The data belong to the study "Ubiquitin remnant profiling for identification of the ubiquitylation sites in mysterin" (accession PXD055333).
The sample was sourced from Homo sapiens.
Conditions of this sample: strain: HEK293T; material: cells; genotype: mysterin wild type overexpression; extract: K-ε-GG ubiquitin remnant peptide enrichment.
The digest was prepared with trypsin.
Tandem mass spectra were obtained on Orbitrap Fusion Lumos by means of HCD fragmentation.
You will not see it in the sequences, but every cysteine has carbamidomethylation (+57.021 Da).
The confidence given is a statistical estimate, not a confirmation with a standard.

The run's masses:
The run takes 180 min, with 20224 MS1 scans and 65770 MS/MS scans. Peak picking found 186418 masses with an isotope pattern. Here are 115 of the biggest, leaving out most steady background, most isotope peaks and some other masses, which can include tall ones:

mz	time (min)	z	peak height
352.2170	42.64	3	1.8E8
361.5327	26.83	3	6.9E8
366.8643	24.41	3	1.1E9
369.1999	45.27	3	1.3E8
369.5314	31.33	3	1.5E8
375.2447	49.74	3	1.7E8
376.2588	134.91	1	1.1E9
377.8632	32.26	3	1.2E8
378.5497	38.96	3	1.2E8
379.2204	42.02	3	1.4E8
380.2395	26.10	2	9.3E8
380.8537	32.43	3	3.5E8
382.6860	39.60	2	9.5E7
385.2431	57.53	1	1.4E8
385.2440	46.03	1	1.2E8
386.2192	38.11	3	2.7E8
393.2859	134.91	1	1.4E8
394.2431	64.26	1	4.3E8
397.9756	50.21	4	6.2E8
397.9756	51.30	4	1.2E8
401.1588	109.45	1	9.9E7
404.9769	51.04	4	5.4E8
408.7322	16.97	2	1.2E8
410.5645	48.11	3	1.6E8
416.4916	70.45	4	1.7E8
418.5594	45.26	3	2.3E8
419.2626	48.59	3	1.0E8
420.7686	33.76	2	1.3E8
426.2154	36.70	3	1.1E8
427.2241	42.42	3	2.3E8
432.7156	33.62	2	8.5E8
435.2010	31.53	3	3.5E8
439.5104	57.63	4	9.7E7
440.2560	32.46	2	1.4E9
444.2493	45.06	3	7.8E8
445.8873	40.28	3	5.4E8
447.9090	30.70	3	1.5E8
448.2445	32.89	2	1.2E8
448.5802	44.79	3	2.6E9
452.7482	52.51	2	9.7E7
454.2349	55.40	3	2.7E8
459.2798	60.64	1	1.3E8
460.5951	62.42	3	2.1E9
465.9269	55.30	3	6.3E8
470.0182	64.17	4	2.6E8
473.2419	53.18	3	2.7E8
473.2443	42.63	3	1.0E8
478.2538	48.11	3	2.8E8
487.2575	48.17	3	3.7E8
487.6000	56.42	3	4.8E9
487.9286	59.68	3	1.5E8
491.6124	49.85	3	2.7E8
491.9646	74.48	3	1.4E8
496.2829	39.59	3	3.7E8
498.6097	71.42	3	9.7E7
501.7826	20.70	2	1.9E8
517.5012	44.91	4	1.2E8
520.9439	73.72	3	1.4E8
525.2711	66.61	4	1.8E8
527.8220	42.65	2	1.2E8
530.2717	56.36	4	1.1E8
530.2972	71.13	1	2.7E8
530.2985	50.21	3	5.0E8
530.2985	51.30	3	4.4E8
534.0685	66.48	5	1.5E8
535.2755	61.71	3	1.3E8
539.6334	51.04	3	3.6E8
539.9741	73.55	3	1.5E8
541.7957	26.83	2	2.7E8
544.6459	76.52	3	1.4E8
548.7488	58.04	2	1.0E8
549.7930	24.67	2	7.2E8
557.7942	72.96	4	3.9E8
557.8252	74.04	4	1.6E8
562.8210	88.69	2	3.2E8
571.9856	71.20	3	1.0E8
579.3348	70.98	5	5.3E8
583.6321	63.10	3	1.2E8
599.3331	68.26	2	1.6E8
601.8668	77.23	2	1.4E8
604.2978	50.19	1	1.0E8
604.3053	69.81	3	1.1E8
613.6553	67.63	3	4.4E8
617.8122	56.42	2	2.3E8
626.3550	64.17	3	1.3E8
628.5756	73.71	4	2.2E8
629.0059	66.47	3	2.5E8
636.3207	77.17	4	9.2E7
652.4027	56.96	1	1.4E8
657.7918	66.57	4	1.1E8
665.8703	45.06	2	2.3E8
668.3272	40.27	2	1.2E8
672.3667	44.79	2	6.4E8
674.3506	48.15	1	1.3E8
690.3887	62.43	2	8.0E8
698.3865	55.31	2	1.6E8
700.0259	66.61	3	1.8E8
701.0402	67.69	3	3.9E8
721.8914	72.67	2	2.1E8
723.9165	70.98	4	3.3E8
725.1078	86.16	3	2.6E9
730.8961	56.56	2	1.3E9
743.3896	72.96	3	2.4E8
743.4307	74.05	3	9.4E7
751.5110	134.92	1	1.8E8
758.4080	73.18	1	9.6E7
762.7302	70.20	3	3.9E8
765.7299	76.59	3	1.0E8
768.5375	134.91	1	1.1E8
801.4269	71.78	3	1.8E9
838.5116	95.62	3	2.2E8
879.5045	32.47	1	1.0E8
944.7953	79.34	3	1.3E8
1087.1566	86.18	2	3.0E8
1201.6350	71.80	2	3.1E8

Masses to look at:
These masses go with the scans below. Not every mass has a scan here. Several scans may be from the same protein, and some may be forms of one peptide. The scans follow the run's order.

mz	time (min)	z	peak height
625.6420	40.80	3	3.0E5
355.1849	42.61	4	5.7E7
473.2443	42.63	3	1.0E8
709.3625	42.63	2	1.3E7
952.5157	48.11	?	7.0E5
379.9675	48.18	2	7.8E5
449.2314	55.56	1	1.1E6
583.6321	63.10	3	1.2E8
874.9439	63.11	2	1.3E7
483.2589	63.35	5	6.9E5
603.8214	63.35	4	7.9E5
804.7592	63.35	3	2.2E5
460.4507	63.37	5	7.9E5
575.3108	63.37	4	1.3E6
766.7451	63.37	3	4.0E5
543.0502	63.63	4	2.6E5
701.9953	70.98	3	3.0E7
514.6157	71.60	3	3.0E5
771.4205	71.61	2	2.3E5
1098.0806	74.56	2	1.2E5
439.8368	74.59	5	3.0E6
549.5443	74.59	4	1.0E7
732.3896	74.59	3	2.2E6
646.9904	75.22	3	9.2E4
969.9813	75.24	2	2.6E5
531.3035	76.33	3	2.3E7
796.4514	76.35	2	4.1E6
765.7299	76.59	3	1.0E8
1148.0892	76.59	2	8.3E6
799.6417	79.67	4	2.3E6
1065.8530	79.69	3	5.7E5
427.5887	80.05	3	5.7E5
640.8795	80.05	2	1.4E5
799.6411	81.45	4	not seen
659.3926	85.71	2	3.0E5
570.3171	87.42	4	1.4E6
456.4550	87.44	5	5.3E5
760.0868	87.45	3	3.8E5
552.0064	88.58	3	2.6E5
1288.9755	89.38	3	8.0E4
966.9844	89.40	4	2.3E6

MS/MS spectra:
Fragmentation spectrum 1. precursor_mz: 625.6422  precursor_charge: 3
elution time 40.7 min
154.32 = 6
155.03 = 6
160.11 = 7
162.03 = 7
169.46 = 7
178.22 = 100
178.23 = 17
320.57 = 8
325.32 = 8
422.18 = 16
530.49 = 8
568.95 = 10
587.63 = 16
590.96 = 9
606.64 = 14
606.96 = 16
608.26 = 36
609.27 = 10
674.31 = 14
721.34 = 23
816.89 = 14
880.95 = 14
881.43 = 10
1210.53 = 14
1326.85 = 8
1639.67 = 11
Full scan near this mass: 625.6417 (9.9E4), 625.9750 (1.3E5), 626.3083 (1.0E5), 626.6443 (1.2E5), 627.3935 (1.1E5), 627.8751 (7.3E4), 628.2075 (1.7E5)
First choice: K[+114.0429]SVVHCSK[+114.0429]IWSCR, 0.90
Protein: E3 ubiquitin-protein ligase RNF213 (RNF213, Q63HN8)
Assignments:
| m/z | ion |
|---|---|
| 422.18 | y3 |
| 608.26 | y4 |
| 674.31 | y9²⁺ |
| 721.34 | y5 |
| 816.89 | y12²⁺ |
| 1210.53 | y8 |

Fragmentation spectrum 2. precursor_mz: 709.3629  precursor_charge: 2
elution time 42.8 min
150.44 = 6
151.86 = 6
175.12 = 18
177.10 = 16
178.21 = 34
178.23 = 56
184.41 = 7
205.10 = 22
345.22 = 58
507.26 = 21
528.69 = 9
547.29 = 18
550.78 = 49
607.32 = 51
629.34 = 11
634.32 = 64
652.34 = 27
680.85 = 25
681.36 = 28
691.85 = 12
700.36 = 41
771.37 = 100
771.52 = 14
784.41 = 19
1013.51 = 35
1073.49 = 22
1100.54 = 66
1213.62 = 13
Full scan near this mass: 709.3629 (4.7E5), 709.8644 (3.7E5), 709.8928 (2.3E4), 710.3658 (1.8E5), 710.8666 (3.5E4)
First choice: GFLSK[+114.0429]HSSDGLR, 0.99
Protein: E3 ubiquitin-protein ligase RNF213 (RNF213, Q63HN8)
Assignments:
| m/z | ion |
|---|---|
| 175.12 | y1 |
| 177.10 | a2 |
| 205.10 | b2 |
| 345.22 | y3 |
| 507.26 | y8²⁺ |
| 547.29 | y5 |
| 550.78 | y9²⁺ |
| 607.32 | y10²⁺ |
| 629.34 | b5-H2O |
| 634.32 | y6 |
| 680.85 | y11²⁺ |
| 681.36 | y11²⁺ 13C |
| 700.36 | parent-H2O²⁺ |
| 771.37 | y7 |
| 784.41 | b6 |
| 1013.51 | y8 |
| 1073.49 | b9 |
| 1100.54 | y9 |
| 1213.62 | y10 |

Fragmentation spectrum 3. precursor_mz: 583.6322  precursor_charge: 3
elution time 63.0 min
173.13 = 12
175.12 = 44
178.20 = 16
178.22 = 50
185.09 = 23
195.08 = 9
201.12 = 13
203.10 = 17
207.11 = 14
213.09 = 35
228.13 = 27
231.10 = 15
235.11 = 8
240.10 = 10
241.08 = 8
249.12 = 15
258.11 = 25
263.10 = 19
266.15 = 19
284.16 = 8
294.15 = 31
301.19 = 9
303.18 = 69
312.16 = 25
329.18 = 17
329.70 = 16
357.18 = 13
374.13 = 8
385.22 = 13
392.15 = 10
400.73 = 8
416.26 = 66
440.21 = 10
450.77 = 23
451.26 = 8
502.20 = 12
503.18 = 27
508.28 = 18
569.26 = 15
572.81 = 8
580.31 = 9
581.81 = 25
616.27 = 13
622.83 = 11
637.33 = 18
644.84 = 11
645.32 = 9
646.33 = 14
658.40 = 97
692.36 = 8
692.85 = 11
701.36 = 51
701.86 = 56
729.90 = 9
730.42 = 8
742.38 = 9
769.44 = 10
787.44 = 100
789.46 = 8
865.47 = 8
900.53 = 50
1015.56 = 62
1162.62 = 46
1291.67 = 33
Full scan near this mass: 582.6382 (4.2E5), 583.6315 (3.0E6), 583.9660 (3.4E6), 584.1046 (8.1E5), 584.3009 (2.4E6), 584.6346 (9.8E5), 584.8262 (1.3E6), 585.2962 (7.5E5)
First choice: ETVQEFDLEK[+114.0429]IQR, 0.99
Protein: E3 ubiquitin-protein ligase RNF213 (RNF213, Q63HN8)
Assignments:
| m/z | ion |
|---|---|
| 173.13 | internal-TV-CO |
| 175.12 | y1 |
| 201.12 | internal-TV |
| 203.10 | a2 |
| 213.09 | b2-H2O |
| 228.13 | internal-VQ |
| 231.10 | b2 |
| 235.11 | internal-FD-CO |
| 240.10 | internal-QE-H2O |
| 258.11 | internal-QE |
| 263.10 | internal-FD |
| 303.18 | y2 |
| 312.16 | b3-H2O |
| 329.18 | internal-TVQ |
| 329.70 | y4²⁺ |
| 357.18 | internal-VQE |
| 374.13 | internal-EFD-H2O |
| 385.22 | y5-H2O²⁺ |
| 392.15 | internal-EFD |
| 416.26 | y3 |
| 440.21 | b4-H2O |
| 450.77 | y6²⁺ |
| 508.28 | y7²⁺ |
| 569.26 | b5-H2O |
| 572.81 | y8-H2O²⁺ |
| 581.81 | y8²⁺ |
| 637.33 | y9-H2O²⁺ |
| 646.33 | y9²⁺ |
| 658.40 | y4 |
| 701.36 | y10-H2O²⁺ |
| 701.86 | y10-NH3²⁺ |
| 769.44 | y5-H2O |
| 787.44 | y5 |
| 900.53 | y6 |
| 1015.56 | y7 |
| 1162.62 | y8 |
| 1291.67 | y9 |

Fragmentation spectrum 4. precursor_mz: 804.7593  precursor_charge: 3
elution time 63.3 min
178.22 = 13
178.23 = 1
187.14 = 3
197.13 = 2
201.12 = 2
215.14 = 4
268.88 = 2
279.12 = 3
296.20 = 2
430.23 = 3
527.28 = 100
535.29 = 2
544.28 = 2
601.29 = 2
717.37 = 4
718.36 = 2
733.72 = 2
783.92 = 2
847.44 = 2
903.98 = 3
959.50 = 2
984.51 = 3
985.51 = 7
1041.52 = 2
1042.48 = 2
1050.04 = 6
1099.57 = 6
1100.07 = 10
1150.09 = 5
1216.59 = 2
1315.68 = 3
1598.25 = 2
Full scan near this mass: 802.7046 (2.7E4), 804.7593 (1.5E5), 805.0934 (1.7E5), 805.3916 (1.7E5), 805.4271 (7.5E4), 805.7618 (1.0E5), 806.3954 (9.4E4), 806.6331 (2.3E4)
First choice: ITVEYLQHIVEQK[+114.0429]NGK[+114.0429]ER, 0.85; alternatively another sequence or form, 0.15
Protein: E3 ubiquitin-protein ligase RNF213 (RNF213, Q63HN8)
Assignments:
| m/z | ion |
|---|---|
| 187.14 | a2 |
| 197.13 | b2-H2O |
| 215.14 | b2 |
| 296.20 | b3-H2O |
| 544.28 | y7²⁺ |
| 717.37 | y5 |
| 847.44 | y12²⁺ |
| 903.98 | y13²⁺ |
| 959.50 | y6 |
| 984.51 | b8 |
| 985.51 | y14²⁺ |
| 1041.52 | y15-NH3²⁺ |
| 1050.04 | y15²⁺ |
| 1099.57 | y16²⁺ |
| 1100.07 | y16²⁺ 13C |
| 1150.09 | y17²⁺ |
| 1216.59 | y8 |
| 1315.68 | y9 |

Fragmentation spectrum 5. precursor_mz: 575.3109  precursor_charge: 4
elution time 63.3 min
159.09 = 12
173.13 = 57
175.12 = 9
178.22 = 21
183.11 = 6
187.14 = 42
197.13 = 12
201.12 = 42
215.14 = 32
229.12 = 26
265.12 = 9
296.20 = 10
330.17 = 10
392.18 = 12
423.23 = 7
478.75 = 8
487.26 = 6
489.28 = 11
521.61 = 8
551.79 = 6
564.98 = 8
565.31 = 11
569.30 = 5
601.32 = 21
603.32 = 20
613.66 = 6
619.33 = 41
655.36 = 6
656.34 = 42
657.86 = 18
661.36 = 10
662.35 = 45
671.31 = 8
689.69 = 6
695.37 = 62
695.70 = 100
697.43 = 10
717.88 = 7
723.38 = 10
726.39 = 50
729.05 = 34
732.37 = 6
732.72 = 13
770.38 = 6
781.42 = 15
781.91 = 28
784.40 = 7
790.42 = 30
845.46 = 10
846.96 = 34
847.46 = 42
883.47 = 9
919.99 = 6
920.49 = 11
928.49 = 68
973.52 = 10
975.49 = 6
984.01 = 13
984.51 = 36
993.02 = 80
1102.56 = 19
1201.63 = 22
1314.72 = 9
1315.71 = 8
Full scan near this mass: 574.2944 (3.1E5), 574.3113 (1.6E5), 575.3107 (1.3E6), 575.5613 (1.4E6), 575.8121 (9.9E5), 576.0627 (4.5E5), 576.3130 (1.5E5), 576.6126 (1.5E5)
Compared with scan 4, this peptide measures about 114.04 Da lighter. Shared peaks include that scan's b2 and b8. Shifted by that mass, divided by the ion's charge: that scan's y5 to 603.32, y6 to 845.46, y7²⁺ to 487.26, y8 to 1102.56, y9 to 1201.63.
First choice: ITVEYLQHIVEQK[+114.0429]NGKER, 0.95
Protein: E3 ubiquitin-protein ligase RNF213 (RNF213, Q63HN8)
Assignments:
| m/z | ion |
|---|---|
| 173.13 | internal-TV-CO |
| 175.12 | y1 |
| 183.11 | internal-TV-H2O |
| 187.14 | a2 |
| 197.13 | b2-H2O |
| 201.12 | internal-TV |
| 215.14 | b2 |
| 229.12 | internal-VE |
| 296.20 | b3-H2O |
| 330.17 | internal-TVE |
| 392.18 | internal-VEY |
| 423.23 | y6²⁺ |
| 478.75 | y7-NH3²⁺ |
| 487.26 | y7²⁺ |
| 489.28 | y4 |
| 551.79 | y8²⁺ |
| 564.98 | y13³⁺ |
| 565.31 | y13³⁺ 13C |
| 601.32 | y9²⁺ |
| 603.32 | y5 |
| 619.33 | y14³⁺ |
| 657.86 | y10²⁺ |
| 662.35 | y15³⁺ |
| 695.37 | y16³⁺ |
| 695.70 | y16³⁺ 13C |
| 717.88 | y11-NH3²⁺ |
| 726.39 | y11²⁺ |
| 729.05 | y17³⁺ |
| 781.42 | y12-H2O²⁺ |
| 781.91 | y12-NH3²⁺ |
| 790.42 | y12²⁺ |
| 845.46 | y6 |
| 846.96 | y13²⁺ |
| 847.46 | b7 |
| 919.99 | y14-NH3²⁺ |
| 920.49 | y14-NH3²⁺ 13C |
| 928.49 | y14²⁺ |
| 973.52 | y7 |
| 984.01 | y15-H2O²⁺ |
| 984.51 | b8 |
| 993.02 | y15²⁺ |
| 1102.56 | y8 |
| 1201.63 | y9 |
| 1314.72 | y10 |

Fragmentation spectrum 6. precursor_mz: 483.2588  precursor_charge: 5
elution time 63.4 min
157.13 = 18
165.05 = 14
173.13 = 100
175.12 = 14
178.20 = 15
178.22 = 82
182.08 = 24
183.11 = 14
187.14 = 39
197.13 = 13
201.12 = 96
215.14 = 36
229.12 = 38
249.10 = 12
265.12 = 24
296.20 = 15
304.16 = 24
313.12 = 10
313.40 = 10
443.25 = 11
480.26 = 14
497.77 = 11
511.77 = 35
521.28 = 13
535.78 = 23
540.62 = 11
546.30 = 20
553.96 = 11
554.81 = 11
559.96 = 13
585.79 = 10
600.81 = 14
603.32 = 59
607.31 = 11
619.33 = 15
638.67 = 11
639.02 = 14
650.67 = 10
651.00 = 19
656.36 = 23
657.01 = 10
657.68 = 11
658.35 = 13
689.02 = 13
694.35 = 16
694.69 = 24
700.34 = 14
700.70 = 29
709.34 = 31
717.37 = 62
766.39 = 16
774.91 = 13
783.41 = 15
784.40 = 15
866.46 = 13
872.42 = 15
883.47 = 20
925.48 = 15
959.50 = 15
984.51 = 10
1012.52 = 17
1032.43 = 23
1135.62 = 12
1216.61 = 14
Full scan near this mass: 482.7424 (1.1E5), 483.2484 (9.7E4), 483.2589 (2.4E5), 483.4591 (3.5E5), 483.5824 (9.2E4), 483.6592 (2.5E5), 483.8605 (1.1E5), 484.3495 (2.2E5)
Same neutral mass as scan 4, in a different charge state and at about the same time. The peaks in common include scan 4's b2, b8, y5, y6 and y8.
First choice: ITVEYLQHIVEQK[+114.0429]NGK[+114.0429]ER, 0.90
Protein: E3 ubiquitin-protein ligase RNF213 (RNF213, Q63HN8)
Assignments:
| m/z | ion |
|---|---|
| 175.12 | y1 |
| 187.14 | a2 |
| 197.13 | b2-H2O |
| 215.14 | b2 |
| 296.20 | b3-H2O |
| 304.16 | y2 |
| 443.25 | b4 |
| 480.26 | y6²⁺ |
| 535.78 | y7-NH3²⁺ |
| 546.30 | y3 |
| 603.32 | y4 |
| 658.35 | y9²⁺ |
| 700.34 | y5-NH3 |
| 717.37 | y5 |
| 774.91 | y11-NH3²⁺ |
| 783.41 | y11²⁺ |
| 925.48 | b15-NH3²⁺ |
| 959.50 | y6 |
| 984.51 | b8 |
| 1216.61 | y8 |

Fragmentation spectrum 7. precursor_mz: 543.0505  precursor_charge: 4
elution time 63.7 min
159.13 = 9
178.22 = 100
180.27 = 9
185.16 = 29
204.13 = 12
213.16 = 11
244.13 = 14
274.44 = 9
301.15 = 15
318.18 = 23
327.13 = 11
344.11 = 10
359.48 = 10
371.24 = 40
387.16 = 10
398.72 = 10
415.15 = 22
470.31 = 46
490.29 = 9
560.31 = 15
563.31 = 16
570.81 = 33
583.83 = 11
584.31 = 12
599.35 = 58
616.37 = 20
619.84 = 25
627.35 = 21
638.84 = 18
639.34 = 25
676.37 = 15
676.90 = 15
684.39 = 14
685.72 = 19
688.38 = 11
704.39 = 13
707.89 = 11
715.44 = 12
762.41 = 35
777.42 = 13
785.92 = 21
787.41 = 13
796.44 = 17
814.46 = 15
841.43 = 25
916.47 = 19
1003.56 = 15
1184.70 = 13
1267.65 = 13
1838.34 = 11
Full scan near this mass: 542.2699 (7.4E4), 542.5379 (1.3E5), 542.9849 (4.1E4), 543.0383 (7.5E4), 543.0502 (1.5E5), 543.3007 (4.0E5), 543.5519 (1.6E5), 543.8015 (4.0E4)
First choice: RITVEYLQHIVEQK[+114.0429]NGK, 0.95
Protein: E3 ubiquitin-protein ligase RNF213 (RNF213, Q63HN8)
Assignments:
| m/z | ion |
|---|---|
| 185.16 | internal-IV-CO |
| 204.13 | y2 |
| 213.16 | internal-IV |
| 301.15 | y3-NH3 |
| 318.18 | y3 |
| 371.24 | b3 |
| 470.31 | b4 |
| 560.31 | y4 |
| 570.81 | b9²⁺ |
| 583.83 | y9²⁺ |
| 599.35 | b5 |
| 627.35 | b10²⁺ |
| 638.84 | y10-H2O²⁺ |
| 639.34 | y10-NH3²⁺ |
| 676.90 | b11²⁺ |
| 688.38 | y5 |
| 704.39 | y11²⁺ |
| 762.41 | b6 |
| 777.42 | y12-NH3²⁺ |
| 785.92 | y12²⁺ |
| 796.44 | b13-H2O²⁺ |
| 841.43 | y13-H2O²⁺ |
| 916.47 | y7 |
| 1003.56 | b8 |

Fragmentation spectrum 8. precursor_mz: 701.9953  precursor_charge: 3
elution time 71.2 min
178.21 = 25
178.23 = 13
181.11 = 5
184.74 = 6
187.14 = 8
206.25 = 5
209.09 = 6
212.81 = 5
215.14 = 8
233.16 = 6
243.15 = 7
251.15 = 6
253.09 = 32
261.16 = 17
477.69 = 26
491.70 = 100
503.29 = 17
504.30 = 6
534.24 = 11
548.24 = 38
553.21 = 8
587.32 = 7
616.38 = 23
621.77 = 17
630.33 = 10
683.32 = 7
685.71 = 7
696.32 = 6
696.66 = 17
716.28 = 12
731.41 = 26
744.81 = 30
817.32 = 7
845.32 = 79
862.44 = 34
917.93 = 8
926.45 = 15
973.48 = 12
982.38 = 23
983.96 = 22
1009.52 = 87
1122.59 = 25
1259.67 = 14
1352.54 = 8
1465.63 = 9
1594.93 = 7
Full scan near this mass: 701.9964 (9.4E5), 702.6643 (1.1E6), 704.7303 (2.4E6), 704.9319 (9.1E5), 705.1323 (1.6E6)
First choice: HDWNYEHLFMDIK[+114.0429]NK, 0.80; alternatively HDWNYEHLFMDIKNK[+114.0429], 0.15
Same sequence; the site is what is uncertain.
Protein: E3 ubiquitin-protein ligase RNF213 (RNF213, Q63HN8)
Assignments (top candidate):
| m/z | ion |
|---|---|
| 243.15 | y2-H2O |
| 251.15 | internal-HL |
| 253.09 | b2 |
| 261.16 | y2 |
| 491.70 | b7²⁺ |
| 503.29 | y3 |
| 548.24 | b8²⁺ |
| 553.21 | b4 |
| 616.38 | y4 |
| 621.77 | b9²⁺ |
| 630.33 | y9²⁺ |
| 696.32 | parent-NH3³⁺ |
| 716.28 | b5 |
| 731.41 | y5 |
| 744.81 | b11²⁺ |
| 845.32 | b6 |
| 862.44 | y6 |
| 917.93 | y13-NH3²⁺ |
| 926.45 | y13²⁺ |
| 982.38 | b7 |
| 983.96 | y14²⁺ |
| 1009.52 | y7 |
| 1122.59 | y8 |
| 1259.67 | y9 |

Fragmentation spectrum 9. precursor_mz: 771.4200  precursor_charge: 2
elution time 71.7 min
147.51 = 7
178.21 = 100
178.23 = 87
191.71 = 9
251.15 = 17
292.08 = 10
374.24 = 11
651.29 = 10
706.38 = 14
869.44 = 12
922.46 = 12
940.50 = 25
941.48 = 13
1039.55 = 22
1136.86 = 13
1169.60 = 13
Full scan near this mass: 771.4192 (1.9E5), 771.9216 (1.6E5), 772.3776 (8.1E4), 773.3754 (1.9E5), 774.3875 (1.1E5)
First choice: LHNEIVYAVEK[+114.0429]L, 0.99
Protein: E3 ubiquitin-protein ligase RNF213 (RNF213, Q63HN8)
Assignments:
| m/z | ion |
|---|---|
| 251.15 | b2 |
| 374.24 | y2 |
| 706.38 | b6 |
| 869.44 | b7 |
| 940.50 | b8 |
| 1039.55 | b9 |

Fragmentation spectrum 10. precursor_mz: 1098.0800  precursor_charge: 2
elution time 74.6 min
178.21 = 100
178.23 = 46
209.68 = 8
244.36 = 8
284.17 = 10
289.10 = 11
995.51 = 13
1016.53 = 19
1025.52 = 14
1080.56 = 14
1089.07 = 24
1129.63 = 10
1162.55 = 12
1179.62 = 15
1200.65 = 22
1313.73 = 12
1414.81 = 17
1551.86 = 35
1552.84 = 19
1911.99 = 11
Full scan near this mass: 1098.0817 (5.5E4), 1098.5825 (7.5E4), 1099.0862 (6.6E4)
First choice: CQLK[+114.0429]HTIALWQFLSAHK, 0.99
Protein: E3 ubiquitin-protein ligase RNF213 (RNF213, Q63HN8)
Assignments:
| m/z | ion |
|---|---|
| 284.17 | y2 |
| 289.10 | b2 |
| 995.51 | b7 |
| 1016.53 | y8 |
| 1089.07 | parent-H2O²⁺ |
| 1129.63 | y9 |
| 1179.62 | b9 |
| 1200.65 | y10 |
| 1313.73 | y11 |
| 1414.81 | y12 |
| 1551.86 | y13 |
| 1911.99 | b15 |

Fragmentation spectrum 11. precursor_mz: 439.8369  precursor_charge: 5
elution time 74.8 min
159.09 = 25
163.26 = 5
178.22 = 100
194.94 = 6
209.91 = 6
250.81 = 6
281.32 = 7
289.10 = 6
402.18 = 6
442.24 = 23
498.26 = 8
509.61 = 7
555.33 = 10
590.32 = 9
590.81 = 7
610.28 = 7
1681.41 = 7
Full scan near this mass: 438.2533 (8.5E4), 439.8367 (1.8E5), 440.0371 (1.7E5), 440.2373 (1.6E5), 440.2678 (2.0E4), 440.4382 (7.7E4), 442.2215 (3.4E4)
First choice: CQLK[+114.0429]HTIALWQFLSAHK, 0.90
Protein: E3 ubiquitin-protein ligase RNF213 (RNF213, Q63HN8)
Assignments:
| m/z | ion |
|---|---|
| 159.09 | W immonium |
| 289.10 | b2 |
| 402.18 | b3 |
| 442.24 | y4 |
| 498.26 | b7²⁺ |
| 555.33 | y5 |
| 590.32 | b9²⁺ |

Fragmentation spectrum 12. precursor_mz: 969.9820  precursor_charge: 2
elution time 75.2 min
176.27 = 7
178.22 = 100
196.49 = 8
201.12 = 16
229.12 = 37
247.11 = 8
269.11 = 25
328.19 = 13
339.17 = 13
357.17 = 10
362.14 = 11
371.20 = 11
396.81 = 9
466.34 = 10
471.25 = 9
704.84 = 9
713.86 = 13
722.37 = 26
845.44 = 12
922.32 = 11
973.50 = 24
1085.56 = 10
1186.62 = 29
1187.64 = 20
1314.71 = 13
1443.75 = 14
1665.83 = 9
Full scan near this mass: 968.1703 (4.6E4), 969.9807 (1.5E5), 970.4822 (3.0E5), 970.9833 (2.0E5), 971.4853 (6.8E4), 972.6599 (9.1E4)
First choice: DLVK[+114.0429]QFQNVQQVEYS, 0.99
Protein: E3 ubiquitin-protein ligase RNF213 (RNF213, Q63HN8)
Assignments:
| m/z | ion |
|---|---|
| 201.12 | a2 |
| 229.12 | b2 |
| 269.11 | y2 |
| 328.19 | b3 |
| 339.17 | internal-QVE-H2O |
| 357.17 | internal-QVE |
| 845.44 | b6 |
| 973.50 | b7 |
| 1186.62 | b9 |
| 1314.71 | b10 |

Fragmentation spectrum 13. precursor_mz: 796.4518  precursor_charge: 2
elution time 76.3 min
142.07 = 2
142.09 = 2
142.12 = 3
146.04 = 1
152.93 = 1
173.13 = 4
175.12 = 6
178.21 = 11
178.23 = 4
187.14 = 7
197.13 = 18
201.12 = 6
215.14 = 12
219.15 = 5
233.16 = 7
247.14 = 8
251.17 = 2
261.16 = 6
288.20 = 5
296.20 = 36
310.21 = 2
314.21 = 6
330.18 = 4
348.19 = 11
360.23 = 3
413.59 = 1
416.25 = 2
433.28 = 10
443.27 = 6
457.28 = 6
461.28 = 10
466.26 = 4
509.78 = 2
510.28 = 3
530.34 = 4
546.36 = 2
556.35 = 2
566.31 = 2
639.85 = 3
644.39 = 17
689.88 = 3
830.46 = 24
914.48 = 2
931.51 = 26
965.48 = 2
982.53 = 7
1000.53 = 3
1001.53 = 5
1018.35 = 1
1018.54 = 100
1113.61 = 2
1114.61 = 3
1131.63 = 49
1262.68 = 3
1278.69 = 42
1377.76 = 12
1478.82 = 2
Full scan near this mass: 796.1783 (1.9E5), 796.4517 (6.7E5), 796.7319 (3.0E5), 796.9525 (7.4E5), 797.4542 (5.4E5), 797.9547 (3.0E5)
First choice: ITVFLSTWNK[+114.0429]LR, 0.99
Protein: E3 ubiquitin-protein ligase RNF213 (RNF213, Q63HN8)
Assignments:
| m/z | ion |
|---|---|
| 173.13 | internal-TV-CO |
| 175.12 | y1 |
| 187.14 | a2 |
| 197.13 | b2-H2O |
| 201.12 | internal-TV |
| 215.14 | b2 |
| 219.15 | internal-VF-CO |
| 233.16 | internal-FL-CO |
| 247.14 | internal-VF |
| 261.16 | internal-FL |
| 288.20 | y2 |
| 296.20 | b3-H2O |
| 314.21 | b3 |
| 330.18 | internal-TVF-H2O |
| 348.19 | internal-TVF |
| 360.23 | internal-VFL |
| 433.28 | a4 |
| 443.27 | b4-H2O |
| 461.28 | b4 |
| 466.26 | y6²⁺ |
| 530.34 | y3 |
| 556.35 | b5-H2O |
| 566.31 | y8²⁺ |
| 639.85 | y9²⁺ |
| 644.39 | y4 |
| 830.46 | y5 |
| 914.48 | y6-NH3 |
| 931.51 | y6 |
| 1000.53 | y7-H2O |
| 1018.54 | y7 |
| 1113.61 | y8-H2O |
| 1114.61 | y8-NH3 |
| 1131.63 | y8 |
| 1278.69 | y9 |
| 1377.76 | y10 |
| 1478.82 | y11 |

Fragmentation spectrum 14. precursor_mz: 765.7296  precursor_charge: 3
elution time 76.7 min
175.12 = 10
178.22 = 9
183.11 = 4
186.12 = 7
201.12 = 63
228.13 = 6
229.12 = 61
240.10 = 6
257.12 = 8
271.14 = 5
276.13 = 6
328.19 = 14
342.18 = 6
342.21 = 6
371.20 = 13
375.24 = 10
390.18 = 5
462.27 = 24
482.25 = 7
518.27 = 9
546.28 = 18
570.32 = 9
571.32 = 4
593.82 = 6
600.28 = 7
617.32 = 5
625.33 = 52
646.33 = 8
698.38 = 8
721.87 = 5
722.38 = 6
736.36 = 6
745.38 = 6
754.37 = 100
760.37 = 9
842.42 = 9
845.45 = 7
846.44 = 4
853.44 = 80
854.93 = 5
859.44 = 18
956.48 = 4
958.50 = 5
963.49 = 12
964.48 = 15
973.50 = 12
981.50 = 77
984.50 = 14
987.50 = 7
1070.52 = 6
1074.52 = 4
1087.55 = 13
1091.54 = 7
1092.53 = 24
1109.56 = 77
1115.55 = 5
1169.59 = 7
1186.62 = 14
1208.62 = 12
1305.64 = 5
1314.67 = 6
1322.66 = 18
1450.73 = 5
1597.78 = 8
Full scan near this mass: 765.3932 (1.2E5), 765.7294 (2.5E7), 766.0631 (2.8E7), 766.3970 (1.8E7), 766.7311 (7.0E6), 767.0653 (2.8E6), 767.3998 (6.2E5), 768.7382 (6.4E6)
Against scan 12, the neutral mass is about 356.22 Da heavier. Recurring here: scan 12's b2, b3, b6, b7 and b9. Moved by the same mass: scan 12's y2 to 625.33 (y5 here).
First choice: DLVK[+114.0429]QFQNVQQVEYSSIR, 0.99
Protein: E3 ubiquitin-protein ligase RNF213 (RNF213, Q63HN8)
Assignments:
| m/z | ion |
|---|---|
| 175.12 | y1 |
| 201.12 | a2 |
| 228.13 | internal-VQ |
| 229.12 | b2 |
| 257.12 | internal-QQ |
| 276.13 | internal-QF |
| 328.19 | b3 |
| 342.18 | internal-QNV |
| 342.21 | internal-VK[+114.0429] |
| 371.20 | internal-K[+114.0429]Q |
| 375.24 | y3 |
| 390.18 | internal-FQN |
| 462.27 | y4 |
| 482.25 | y8-H2O²⁺ |
| 546.28 | y9-H2O²⁺ |
| 570.32 | b4 |
| 593.82 | b9²⁺ |
| 625.33 | y5 |
| 646.33 | internal-K[+114.0429]QFQ |
| 698.38 | b5 |
| 721.87 | b11²⁺ |
| 722.38 | b11²⁺ 13C |
| 736.36 | y6-H2O |
| 754.37 | y6 |
| 845.45 | b6 |
| 853.44 | y7 |
| 956.48 | b7-NH3 |
| 963.49 | y8-H2O |
| 964.48 | y8-NH3 |
| 973.50 | b7 |
| 981.50 | y8 |
| 984.50 | y15²⁺ |
| 1070.52 | b8-NH3 |
| 1087.55 | b8 |
| 1091.54 | y9-H2O |
| 1092.53 | y9-NH3 |
| 1109.56 | y9 |
| 1169.59 | b9-NH3 |
| 1186.62 | b9 |
| 1208.62 | y10 |
| 1305.64 | y11-NH3 |
| 1314.67 | b10 |
| 1322.66 | y11 |
| 1450.73 | y12 |

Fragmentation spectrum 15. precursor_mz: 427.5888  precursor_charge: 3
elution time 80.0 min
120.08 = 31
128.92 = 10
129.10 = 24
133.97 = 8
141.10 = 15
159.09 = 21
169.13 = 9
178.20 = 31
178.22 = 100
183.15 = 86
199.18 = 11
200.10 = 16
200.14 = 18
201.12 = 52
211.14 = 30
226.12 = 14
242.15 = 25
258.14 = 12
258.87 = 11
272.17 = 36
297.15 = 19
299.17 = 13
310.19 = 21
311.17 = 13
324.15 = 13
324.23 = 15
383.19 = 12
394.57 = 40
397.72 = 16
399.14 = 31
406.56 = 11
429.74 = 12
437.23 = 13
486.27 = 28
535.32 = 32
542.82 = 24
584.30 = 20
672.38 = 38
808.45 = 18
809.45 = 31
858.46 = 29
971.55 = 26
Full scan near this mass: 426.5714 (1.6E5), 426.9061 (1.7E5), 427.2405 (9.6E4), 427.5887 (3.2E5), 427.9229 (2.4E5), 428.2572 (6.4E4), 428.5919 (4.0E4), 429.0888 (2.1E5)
First choice: VPILWHFLQK, 0.99
Protein: E3 ubiquitin-protein ligase RNF213 (RNF213, Q63HN8)
Assignments:
| m/z | ion |
|---|---|
| 120.08 | F immonium |
| 129.10 | y1-H2O |
| 159.09 | W immonium |
| 169.13 | a2 |
| 258.14 | y2-NH3 |
| 324.23 | internal-PIL |
| 394.57 | y9³⁺ |
| 429.74 | y6²⁺ |
| 437.23 | internal-LWH |
| 486.27 | y7²⁺ |
| 535.32 | y4 |
| 542.82 | y8²⁺ |
| 584.30 | internal-LWHF |
| 672.38 | y5 |
| 858.46 | y6 |
| 971.55 | y7 |

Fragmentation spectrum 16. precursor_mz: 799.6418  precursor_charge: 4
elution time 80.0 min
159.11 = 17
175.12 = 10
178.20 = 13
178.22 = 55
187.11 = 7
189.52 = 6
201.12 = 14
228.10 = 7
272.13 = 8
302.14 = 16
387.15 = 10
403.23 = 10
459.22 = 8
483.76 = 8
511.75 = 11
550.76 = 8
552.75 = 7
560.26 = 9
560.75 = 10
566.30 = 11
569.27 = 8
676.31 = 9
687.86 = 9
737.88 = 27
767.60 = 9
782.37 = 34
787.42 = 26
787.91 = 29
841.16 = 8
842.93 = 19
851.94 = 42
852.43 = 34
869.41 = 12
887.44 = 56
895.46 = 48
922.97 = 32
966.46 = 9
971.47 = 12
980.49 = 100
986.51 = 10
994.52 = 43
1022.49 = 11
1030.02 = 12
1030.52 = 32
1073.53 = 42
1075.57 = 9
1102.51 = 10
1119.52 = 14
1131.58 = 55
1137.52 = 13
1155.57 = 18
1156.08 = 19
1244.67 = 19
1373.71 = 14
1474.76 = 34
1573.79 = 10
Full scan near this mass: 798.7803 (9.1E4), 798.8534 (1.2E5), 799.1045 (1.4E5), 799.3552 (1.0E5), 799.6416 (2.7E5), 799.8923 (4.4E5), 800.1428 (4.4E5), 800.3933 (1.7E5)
First choice: LSK[+114.0429]ENNSYSVDAAEVTELHVISYEVER, 0.99
Protein: E3 ubiquitin-protein ligase RNF213 (RNF213, Q63HN8)
Assignments:
| m/z | ion |
|---|---|
| 159.11 | internal-SV-CO |
| 175.12 | y1 |
| 187.11 | internal-SV |
| 201.12 | b2 |
| 302.14 | internal-SVD |
| 387.15 | internal-DAAE |
| 403.23 | y3 |
| 459.22 | internal-SK[+114.0429]E |
| 560.26 | b9-H2O²⁺ |
| 560.75 | b9-NH3²⁺ |
| 566.30 | y9²⁺ |
| 569.27 | b9²⁺ |
| 676.31 | b11²⁺ |
| 737.88 | y12²⁺ |
| 782.37 | y6 |
| 787.42 | y13²⁺ |
| 787.91 | y13²⁺ 13C |
| 842.93 | y14-H2O²⁺ |
| 851.94 | y14²⁺ |
| 869.41 | b7-H2O |
| 887.44 | y15²⁺ |
| 895.46 | y7 |
| 922.97 | y16²⁺ |
| 980.49 | y17²⁺ |
| 994.52 | y8 |
| 1030.02 | y18²⁺ |
| 1073.53 | y19²⁺ |
| 1119.52 | b9-H2O |
| 1131.58 | y9 |
| 1137.52 | b9 |
| 1244.67 | y10 |
| 1373.71 | y11 |
| 1474.76 | y12 |

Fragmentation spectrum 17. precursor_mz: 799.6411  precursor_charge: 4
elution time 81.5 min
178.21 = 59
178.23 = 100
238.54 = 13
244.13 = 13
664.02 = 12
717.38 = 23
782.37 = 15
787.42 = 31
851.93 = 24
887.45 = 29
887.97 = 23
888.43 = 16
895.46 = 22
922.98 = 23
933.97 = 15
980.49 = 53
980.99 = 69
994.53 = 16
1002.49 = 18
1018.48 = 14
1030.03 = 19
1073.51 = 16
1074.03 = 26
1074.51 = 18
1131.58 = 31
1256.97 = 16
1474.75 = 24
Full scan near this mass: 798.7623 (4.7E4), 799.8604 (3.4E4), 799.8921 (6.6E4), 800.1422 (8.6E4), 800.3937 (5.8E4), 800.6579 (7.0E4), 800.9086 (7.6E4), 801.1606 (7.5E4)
The same precursor as scan 16. Recurring here: that scan's y9, y12, y13²⁺, y14²⁺, y15²⁺, y16²⁺, y17²⁺ and y18²⁺.
First choice: LSK[+114.0429]ENNSYSVDAAEVTELHVISYEVER, 0.90
Protein: E3 ubiquitin-protein ligase RNF213 (RNF213, Q63HN8)
Assignments:
| m/z | ion |
|---|---|
| 782.37 | y6 |
| 787.42 | y13²⁺ |
| 851.93 | y14²⁺ |
| 887.45 | y15²⁺ |
| 895.46 | y7 |
| 922.98 | y16²⁺ |
| 980.49 | y17²⁺ |
| 980.99 | y17²⁺ 13C |
| 994.53 | y8 |
| 1030.03 | y18²⁺ |
| 1131.58 | y9 |
| 1474.75 | y12 |

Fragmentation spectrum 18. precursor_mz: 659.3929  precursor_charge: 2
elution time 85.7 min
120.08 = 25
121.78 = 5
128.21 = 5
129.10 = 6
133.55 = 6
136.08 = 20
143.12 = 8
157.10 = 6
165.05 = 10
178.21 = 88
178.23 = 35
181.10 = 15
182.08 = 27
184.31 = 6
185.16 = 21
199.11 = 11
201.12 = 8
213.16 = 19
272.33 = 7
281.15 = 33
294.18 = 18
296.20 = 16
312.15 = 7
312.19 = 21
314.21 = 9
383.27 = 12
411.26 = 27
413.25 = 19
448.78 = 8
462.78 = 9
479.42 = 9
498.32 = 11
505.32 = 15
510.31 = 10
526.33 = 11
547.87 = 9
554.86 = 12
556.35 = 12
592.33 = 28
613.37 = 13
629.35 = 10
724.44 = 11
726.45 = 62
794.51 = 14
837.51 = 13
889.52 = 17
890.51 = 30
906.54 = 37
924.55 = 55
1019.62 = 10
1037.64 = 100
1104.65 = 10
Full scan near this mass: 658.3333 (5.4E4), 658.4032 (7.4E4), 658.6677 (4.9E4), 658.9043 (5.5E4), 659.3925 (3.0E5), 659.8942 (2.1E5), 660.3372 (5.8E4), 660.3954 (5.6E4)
First choice: LSLK[+114.0429]GIPTLVY, 0.99
Protein: E3 ubiquitin-protein ligase RNF213 (RNF213, Q63HN8)
Assignments:
| m/z | ion |
|---|---|
| 136.08 | Y immonium |
| 181.10 | internal-PT-H2O |
| 182.08 | y1 |
| 185.16 | internal-LV-CO |
| 199.11 | internal-PT |
| 201.12 | b2 |
| 213.16 | internal-LV |
| 281.15 | y2 |
| 294.18 | internal-IPT-H2O |
| 296.20 | b3-H2O |
| 312.19 | internal-IPT |
| 314.21 | b3 |
| 411.26 | internal-PTLV |
| 413.25 | internal-LK[+114.0429]G |
| 462.78 | b8²⁺ |
| 510.31 | b9-H2O²⁺ |
| 526.33 | internal-LK[+114.0429]GI |
| 556.35 | b4 |
| 592.33 | y5 |
| 613.37 | b5 |
| 726.45 | b6 |
| 906.54 | b8-H2O |
| 924.55 | b8 |
| 1019.62 | b9-H2O |
| 1037.64 | b9 |

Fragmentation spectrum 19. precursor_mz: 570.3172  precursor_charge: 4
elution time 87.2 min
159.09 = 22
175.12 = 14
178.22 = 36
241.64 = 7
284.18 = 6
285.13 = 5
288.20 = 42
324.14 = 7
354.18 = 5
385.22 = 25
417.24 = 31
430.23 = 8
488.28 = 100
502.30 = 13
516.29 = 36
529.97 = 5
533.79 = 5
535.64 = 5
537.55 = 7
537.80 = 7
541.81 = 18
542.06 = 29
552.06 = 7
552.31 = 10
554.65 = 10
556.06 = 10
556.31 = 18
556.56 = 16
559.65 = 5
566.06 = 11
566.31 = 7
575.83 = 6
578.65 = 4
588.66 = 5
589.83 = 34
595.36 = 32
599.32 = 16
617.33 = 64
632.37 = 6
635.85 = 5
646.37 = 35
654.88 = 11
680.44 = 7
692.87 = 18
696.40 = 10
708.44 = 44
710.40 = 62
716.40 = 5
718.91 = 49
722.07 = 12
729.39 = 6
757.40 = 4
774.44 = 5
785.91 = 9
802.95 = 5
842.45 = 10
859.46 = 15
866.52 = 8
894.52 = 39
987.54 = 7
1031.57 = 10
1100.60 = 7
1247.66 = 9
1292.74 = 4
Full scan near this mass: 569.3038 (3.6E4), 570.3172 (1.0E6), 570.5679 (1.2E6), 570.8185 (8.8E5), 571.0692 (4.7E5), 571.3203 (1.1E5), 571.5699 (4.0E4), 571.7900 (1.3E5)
First choice: ERVPILWHFLQK[+114.0429]EAELR, 0.99
Protein: E3 ubiquitin-protein ligase RNF213 (RNF213, Q63HN8)
Assignments:
| m/z | ion |
|---|---|
| 159.09 | W immonium |
| 175.12 | y1 |
| 241.64 | b4²⁺ |
| 285.13 | internal-HF |
| 288.20 | y2 |
| 324.14 | internal-WH |
| 385.22 | b3 |
| 417.24 | y3 |
| 430.23 | y6²⁺ |
| 488.28 | y4 |
| 516.29 | b8²⁺ |
| 554.65 | b12³⁺ |
| 566.06 | parent-NH3⁴⁺ |
| 566.31 | parent-NH3⁴⁺ 13C |
| 589.83 | b9²⁺ |
| 595.36 | b5 |
| 599.32 | y5-H2O |
| 617.33 | y5 |
| 646.37 | b10²⁺ |
| 680.44 | a6 |
| 692.87 | y10²⁺ |
| 708.44 | b6 |
| 710.40 | b11²⁺ |
| 785.91 | y11²⁺ |
| 842.45 | y12²⁺ |
| 859.46 | y6 |
| 866.52 | a7 |
| 894.52 | b7 |
| 1031.57 | b8 |
| 1100.60 | y8 |
| 1247.66 | y9 |

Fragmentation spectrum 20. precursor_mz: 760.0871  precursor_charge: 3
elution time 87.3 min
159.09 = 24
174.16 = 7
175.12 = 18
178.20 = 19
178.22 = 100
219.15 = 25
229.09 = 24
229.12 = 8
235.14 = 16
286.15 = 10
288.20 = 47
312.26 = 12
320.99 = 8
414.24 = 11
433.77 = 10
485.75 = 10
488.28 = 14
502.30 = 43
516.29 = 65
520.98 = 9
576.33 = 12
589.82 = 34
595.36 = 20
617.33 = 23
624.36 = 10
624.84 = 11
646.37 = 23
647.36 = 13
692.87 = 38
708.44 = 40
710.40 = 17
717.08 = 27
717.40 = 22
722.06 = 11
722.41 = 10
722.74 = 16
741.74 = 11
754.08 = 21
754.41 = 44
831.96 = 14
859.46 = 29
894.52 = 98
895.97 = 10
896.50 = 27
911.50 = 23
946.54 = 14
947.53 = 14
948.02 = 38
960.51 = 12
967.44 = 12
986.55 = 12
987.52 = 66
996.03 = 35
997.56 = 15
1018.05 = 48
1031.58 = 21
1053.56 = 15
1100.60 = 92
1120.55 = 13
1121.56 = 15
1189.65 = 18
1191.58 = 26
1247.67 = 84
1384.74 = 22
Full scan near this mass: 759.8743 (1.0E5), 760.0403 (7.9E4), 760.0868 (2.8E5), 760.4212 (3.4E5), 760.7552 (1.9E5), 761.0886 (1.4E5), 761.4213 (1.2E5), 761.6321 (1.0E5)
Same neutral mass as scan 19, in a different charge state and at about the same time. Shared peaks include scan 19's y1, y2, y4, y5, y6, y8, y9 and y10²⁺.
First choice: ERVPILWHFLQK[+114.0429]EAELR, 0.98
Protein: E3 ubiquitin-protein ligase RNF213 (RNF213, Q63HN8)
Assignments:
| m/z | ion |
|---|---|
| 159.09 | W immonium |
| 175.12 | y1 |
| 286.15 | b2 |
| 288.20 | y2 |
| 485.75 | y7-NH3²⁺ |
| 488.28 | y4 |
| 516.29 | b8²⁺ |
| 589.82 | b9²⁺ |
| 595.36 | b5 |
| 617.33 | y5 |
| 646.37 | b10²⁺ |
| 692.87 | y10²⁺ |
| 708.44 | b6 |
| 710.40 | b11²⁺ |
| 754.08 | parent-H2O³⁺ |
| 754.41 | parent-NH3³⁺ |
| 859.46 | y6 |
| 894.52 | b7 |
| 947.53 | y14²⁺ |
| 987.52 | y7 |
| 996.03 | b15²⁺ |
| 1031.58 | b8 |
| 1100.60 | y8 |
| 1247.67 | y9 |
| 1384.74 | y10 |

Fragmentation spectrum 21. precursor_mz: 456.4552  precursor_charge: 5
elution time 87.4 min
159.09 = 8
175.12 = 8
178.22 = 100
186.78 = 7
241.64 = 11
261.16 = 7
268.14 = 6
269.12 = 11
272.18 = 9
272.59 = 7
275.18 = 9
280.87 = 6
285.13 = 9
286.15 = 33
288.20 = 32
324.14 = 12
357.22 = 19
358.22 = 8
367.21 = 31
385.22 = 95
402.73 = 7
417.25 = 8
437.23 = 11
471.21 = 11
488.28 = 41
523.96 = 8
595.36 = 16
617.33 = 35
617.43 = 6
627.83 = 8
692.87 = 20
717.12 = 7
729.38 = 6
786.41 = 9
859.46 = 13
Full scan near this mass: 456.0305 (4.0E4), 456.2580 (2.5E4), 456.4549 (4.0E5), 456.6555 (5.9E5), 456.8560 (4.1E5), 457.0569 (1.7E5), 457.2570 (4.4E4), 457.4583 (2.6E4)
Same neutral mass as scan 19, in a different charge state and at about the same time. Recurring here: that scan's b5, y1, y2, y3, y4, y5, y6 and y10²⁺.
First choice: ERVPILWHFLQK[+114.0429]EAELR, 0.99
Protein: E3 ubiquitin-protein ligase RNF213 (RNF213, Q63HN8)
Assignments:
| m/z | ion |
|---|---|
| 159.09 | W immonium |
| 175.12 | y1 |
| 241.64 | b4²⁺ |
| 268.14 | b2-H2O |
| 269.12 | b2-NH3 |
| 285.13 | internal-HF |
| 286.15 | b2 |
| 288.20 | y2 |
| 324.14 | internal-WH |
| 357.22 | a3 |
| 367.21 | b3-H2O |
| 385.22 | b3 |
| 417.25 | y3 |
| 437.23 | internal-LWH |
| 471.21 | internal-WHF |
| 488.28 | y4 |
| 595.36 | b5 |
| 617.33 | y5 |
| 692.87 | y10²⁺ |
| 859.46 | y6 |

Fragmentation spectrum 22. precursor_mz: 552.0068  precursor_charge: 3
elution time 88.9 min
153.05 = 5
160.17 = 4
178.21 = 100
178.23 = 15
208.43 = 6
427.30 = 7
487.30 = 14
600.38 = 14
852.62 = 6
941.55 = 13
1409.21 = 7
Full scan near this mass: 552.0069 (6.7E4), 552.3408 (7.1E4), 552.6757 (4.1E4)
First choice: LVK[+114.0429]FLPEILALQR, 0.90
Protein: E3 ubiquitin-protein ligase RNF213 (RNF213, Q63HN8)
Assignments:
| m/z | ion |
|---|---|
| 427.30 | a3 |
| 487.30 | y4 |
| 600.38 | y5 |
| 941.55 | b7 |

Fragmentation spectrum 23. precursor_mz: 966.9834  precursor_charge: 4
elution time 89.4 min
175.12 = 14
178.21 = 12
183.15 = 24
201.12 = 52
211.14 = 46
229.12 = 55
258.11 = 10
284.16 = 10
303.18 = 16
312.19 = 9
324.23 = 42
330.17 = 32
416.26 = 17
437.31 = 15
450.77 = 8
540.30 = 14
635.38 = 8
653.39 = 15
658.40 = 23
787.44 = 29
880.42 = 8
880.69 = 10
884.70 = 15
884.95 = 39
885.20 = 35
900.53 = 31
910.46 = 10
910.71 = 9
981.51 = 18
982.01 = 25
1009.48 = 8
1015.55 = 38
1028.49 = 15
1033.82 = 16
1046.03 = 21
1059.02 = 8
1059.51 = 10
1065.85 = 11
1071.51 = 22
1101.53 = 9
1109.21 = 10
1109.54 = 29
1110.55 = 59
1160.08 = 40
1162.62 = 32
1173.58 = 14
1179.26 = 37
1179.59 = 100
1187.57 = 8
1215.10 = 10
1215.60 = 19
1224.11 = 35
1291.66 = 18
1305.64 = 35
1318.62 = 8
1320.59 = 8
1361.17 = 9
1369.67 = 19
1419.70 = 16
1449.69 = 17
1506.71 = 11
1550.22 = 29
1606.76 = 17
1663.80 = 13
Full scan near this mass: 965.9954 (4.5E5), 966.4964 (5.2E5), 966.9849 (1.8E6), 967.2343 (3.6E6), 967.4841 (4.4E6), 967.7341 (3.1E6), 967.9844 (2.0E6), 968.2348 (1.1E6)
Against scan 3, the neutral mass is about 2116.03 Da heavier. Recurring here: scan 3's y3, y4, y5, y6, y6²⁺, y7, y8 and y9.
First choice: DLTPLILSNCQYQVEEGRETVQEFDLEK[+114.0429]IQR, 0.99
Protein: E3 ubiquitin-protein ligase RNF213 (RNF213, Q63HN8)
Assignments:
| m/z | ion |
|---|---|
| 175.12 | y1 |
| 183.15 | internal-PL-CO |
| 201.12 | a2 |
| 211.14 | internal-PL |
| 229.12 | b2 |
| 258.11 | internal-QE |
| 303.18 | y2 |
| 312.19 | internal-LTP |
| 324.23 | internal-PLI |
| 330.17 | b3 |
| 416.26 | y3 |
| 437.31 | internal-PLIL |
| 450.77 | y6²⁺ |
| 540.30 | b5 |
| 635.38 | b6-H2O |
| 653.39 | b6 |
| 658.40 | y4 |
| 787.44 | y5 |
| 884.70 | y28⁴⁺ |
| 884.95 | y28⁴⁺ 13C |
| 885.20 | y28⁴⁺ 13C2 |
| 900.53 | y6 |
| 981.51 | y15²⁺ |
| 982.01 | y15²⁺ 13C |
| 1015.55 | y7 |
| 1033.82 | y24³⁺ |
| 1046.03 | y16²⁺ |
| 1059.02 | b18²⁺ |
| 1071.51 | y25³⁺ |
| 1101.53 | y17-H2O²⁺ |
| 1109.21 | y26³⁺ |
| 1109.54 | y26³⁺ 13C |
| 1110.55 | y17²⁺ |
| 1160.08 | y18²⁺ |
| 1162.62 | y8 |
| 1179.26 | y28³⁺ |
| 1179.59 | y28³⁺ 13C |
| 1215.10 | b21-NH3²⁺ |
| 1215.60 | y19-NH3²⁺ |
| 1224.11 | y19²⁺ |
| 1291.66 | y9 |
| 1305.64 | y20²⁺ |
| 1361.17 | y21-NH3²⁺ |
| 1369.67 | y21²⁺ |
| 1449.69 | y22²⁺ |
| 1506.71 | y23²⁺ |
| 1550.22 | y24²⁺ |
| 1606.76 | y25²⁺ |

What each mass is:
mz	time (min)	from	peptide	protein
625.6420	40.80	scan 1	K[+114.0429]SVVHCSK[+114.0429]IWSCR	RNF213
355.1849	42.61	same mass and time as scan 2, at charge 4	GFLSK[+114.0429]HSSDGLR	RNF213
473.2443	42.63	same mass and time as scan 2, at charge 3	GFLSK[+114.0429]HSSDGLR	RNF213
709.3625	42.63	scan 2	GFLSK[+114.0429]HSSDGLR	RNF213
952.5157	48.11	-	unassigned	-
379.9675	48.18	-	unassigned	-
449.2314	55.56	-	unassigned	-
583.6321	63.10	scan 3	ETVQEFDLEK[+114.0429]IQR	RNF213
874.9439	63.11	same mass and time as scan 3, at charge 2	ETVQEFDLEK[+114.0429]IQR	RNF213
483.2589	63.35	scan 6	ITVEYLQHIVEQK[+114.0429]NGK[+114.0429]ER	RNF213
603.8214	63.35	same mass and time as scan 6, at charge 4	ITVEYLQHIVEQK[+114.0429]NGK[+114.0429]ER	RNF213
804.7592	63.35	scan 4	ITVEYLQHIVEQK[+114.0429]NGK[+114.0429]ER	RNF213
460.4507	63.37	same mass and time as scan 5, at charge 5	ITVEYLQHIVEQK[+114.0429]NGKER	RNF213
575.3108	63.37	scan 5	ITVEYLQHIVEQK[+114.0429]NGKER	RNF213
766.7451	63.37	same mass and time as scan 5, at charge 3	ITVEYLQHIVEQK[+114.0429]NGKER	RNF213
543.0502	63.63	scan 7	RITVEYLQHIVEQK[+114.0429]NGK	RNF213
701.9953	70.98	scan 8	HDWNYEHLFMDIK[+114.0429]NK (site uncertain)	RNF213
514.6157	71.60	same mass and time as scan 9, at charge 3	LHNEIVYAVEK[+114.0429]L	RNF213
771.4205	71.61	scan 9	LHNEIVYAVEK[+114.0429]L	RNF213
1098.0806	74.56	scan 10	CQLK[+114.0429]HTIALWQFLSAHK	RNF213
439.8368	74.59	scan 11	CQLK[+114.0429]HTIALWQFLSAHK	RNF213
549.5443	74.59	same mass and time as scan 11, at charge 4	CQLK[+114.0429]HTIALWQFLSAHK	RNF213
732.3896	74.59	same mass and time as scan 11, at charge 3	CQLK[+114.0429]HTIALWQFLSAHK	RNF213
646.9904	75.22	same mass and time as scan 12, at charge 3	DLVK[+114.0429]QFQNVQQVEYS	RNF213
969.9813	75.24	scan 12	DLVK[+114.0429]QFQNVQQVEYS	RNF213
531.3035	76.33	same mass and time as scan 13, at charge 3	ITVFLSTWNK[+114.0429]LR	RNF213
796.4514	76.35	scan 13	ITVFLSTWNK[+114.0429]LR	RNF213
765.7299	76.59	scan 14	DLVK[+114.0429]QFQNVQQVEYSSIR	RNF213
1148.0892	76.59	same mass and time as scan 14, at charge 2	DLVK[+114.0429]QFQNVQQVEYSSIR	RNF213
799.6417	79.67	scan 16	LSK[+114.0429]ENNSYSVDAAEVTELHVISYEVER	RNF213
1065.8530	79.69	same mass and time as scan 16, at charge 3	LSK[+114.0429]ENNSYSVDAAEVTELHVISYEVER	RNF213
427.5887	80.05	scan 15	VPILWHFLQK	RNF213
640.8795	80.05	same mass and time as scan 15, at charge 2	VPILWHFLQK	RNF213
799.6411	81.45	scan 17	LSK[+114.0429]ENNSYSVDAAEVTELHVISYEVER	RNF213
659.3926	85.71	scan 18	LSLK[+114.0429]GIPTLVY	RNF213
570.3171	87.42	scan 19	ERVPILWHFLQK[+114.0429]EAELR	RNF213
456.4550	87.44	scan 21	ERVPILWHFLQK[+114.0429]EAELR	RNF213
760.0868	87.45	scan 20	ERVPILWHFLQK[+114.0429]EAELR	RNF213
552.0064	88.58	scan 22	LVK[+114.0429]FLPEILALQR	RNF213
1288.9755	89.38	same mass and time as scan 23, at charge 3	DLTPLILSNCQYQVEEGRETVQEFDLEK[+114.0429]IQR	RNF213
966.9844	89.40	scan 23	DLTPLILSNCQYQVEEGRETVQEFDLEK[+114.0429]IQR	RNF213

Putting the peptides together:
- Scans 1, 2, 3, 4, 5, 6, 7, 8, 9, 10, 11, 12, 13, 14, 15, 16, 17, 18, 19, 20, 21, 22 and 23: 17 peptides of E3 ubiquitin-protein ligase RNF213 (RNF213, Q63HN8). These scans cover residues 4732-4744, 4746-4822, 4829-4840, 4890-4958, 4971-4981, 4983-4997 and 5070-5086 of its 5207 residues.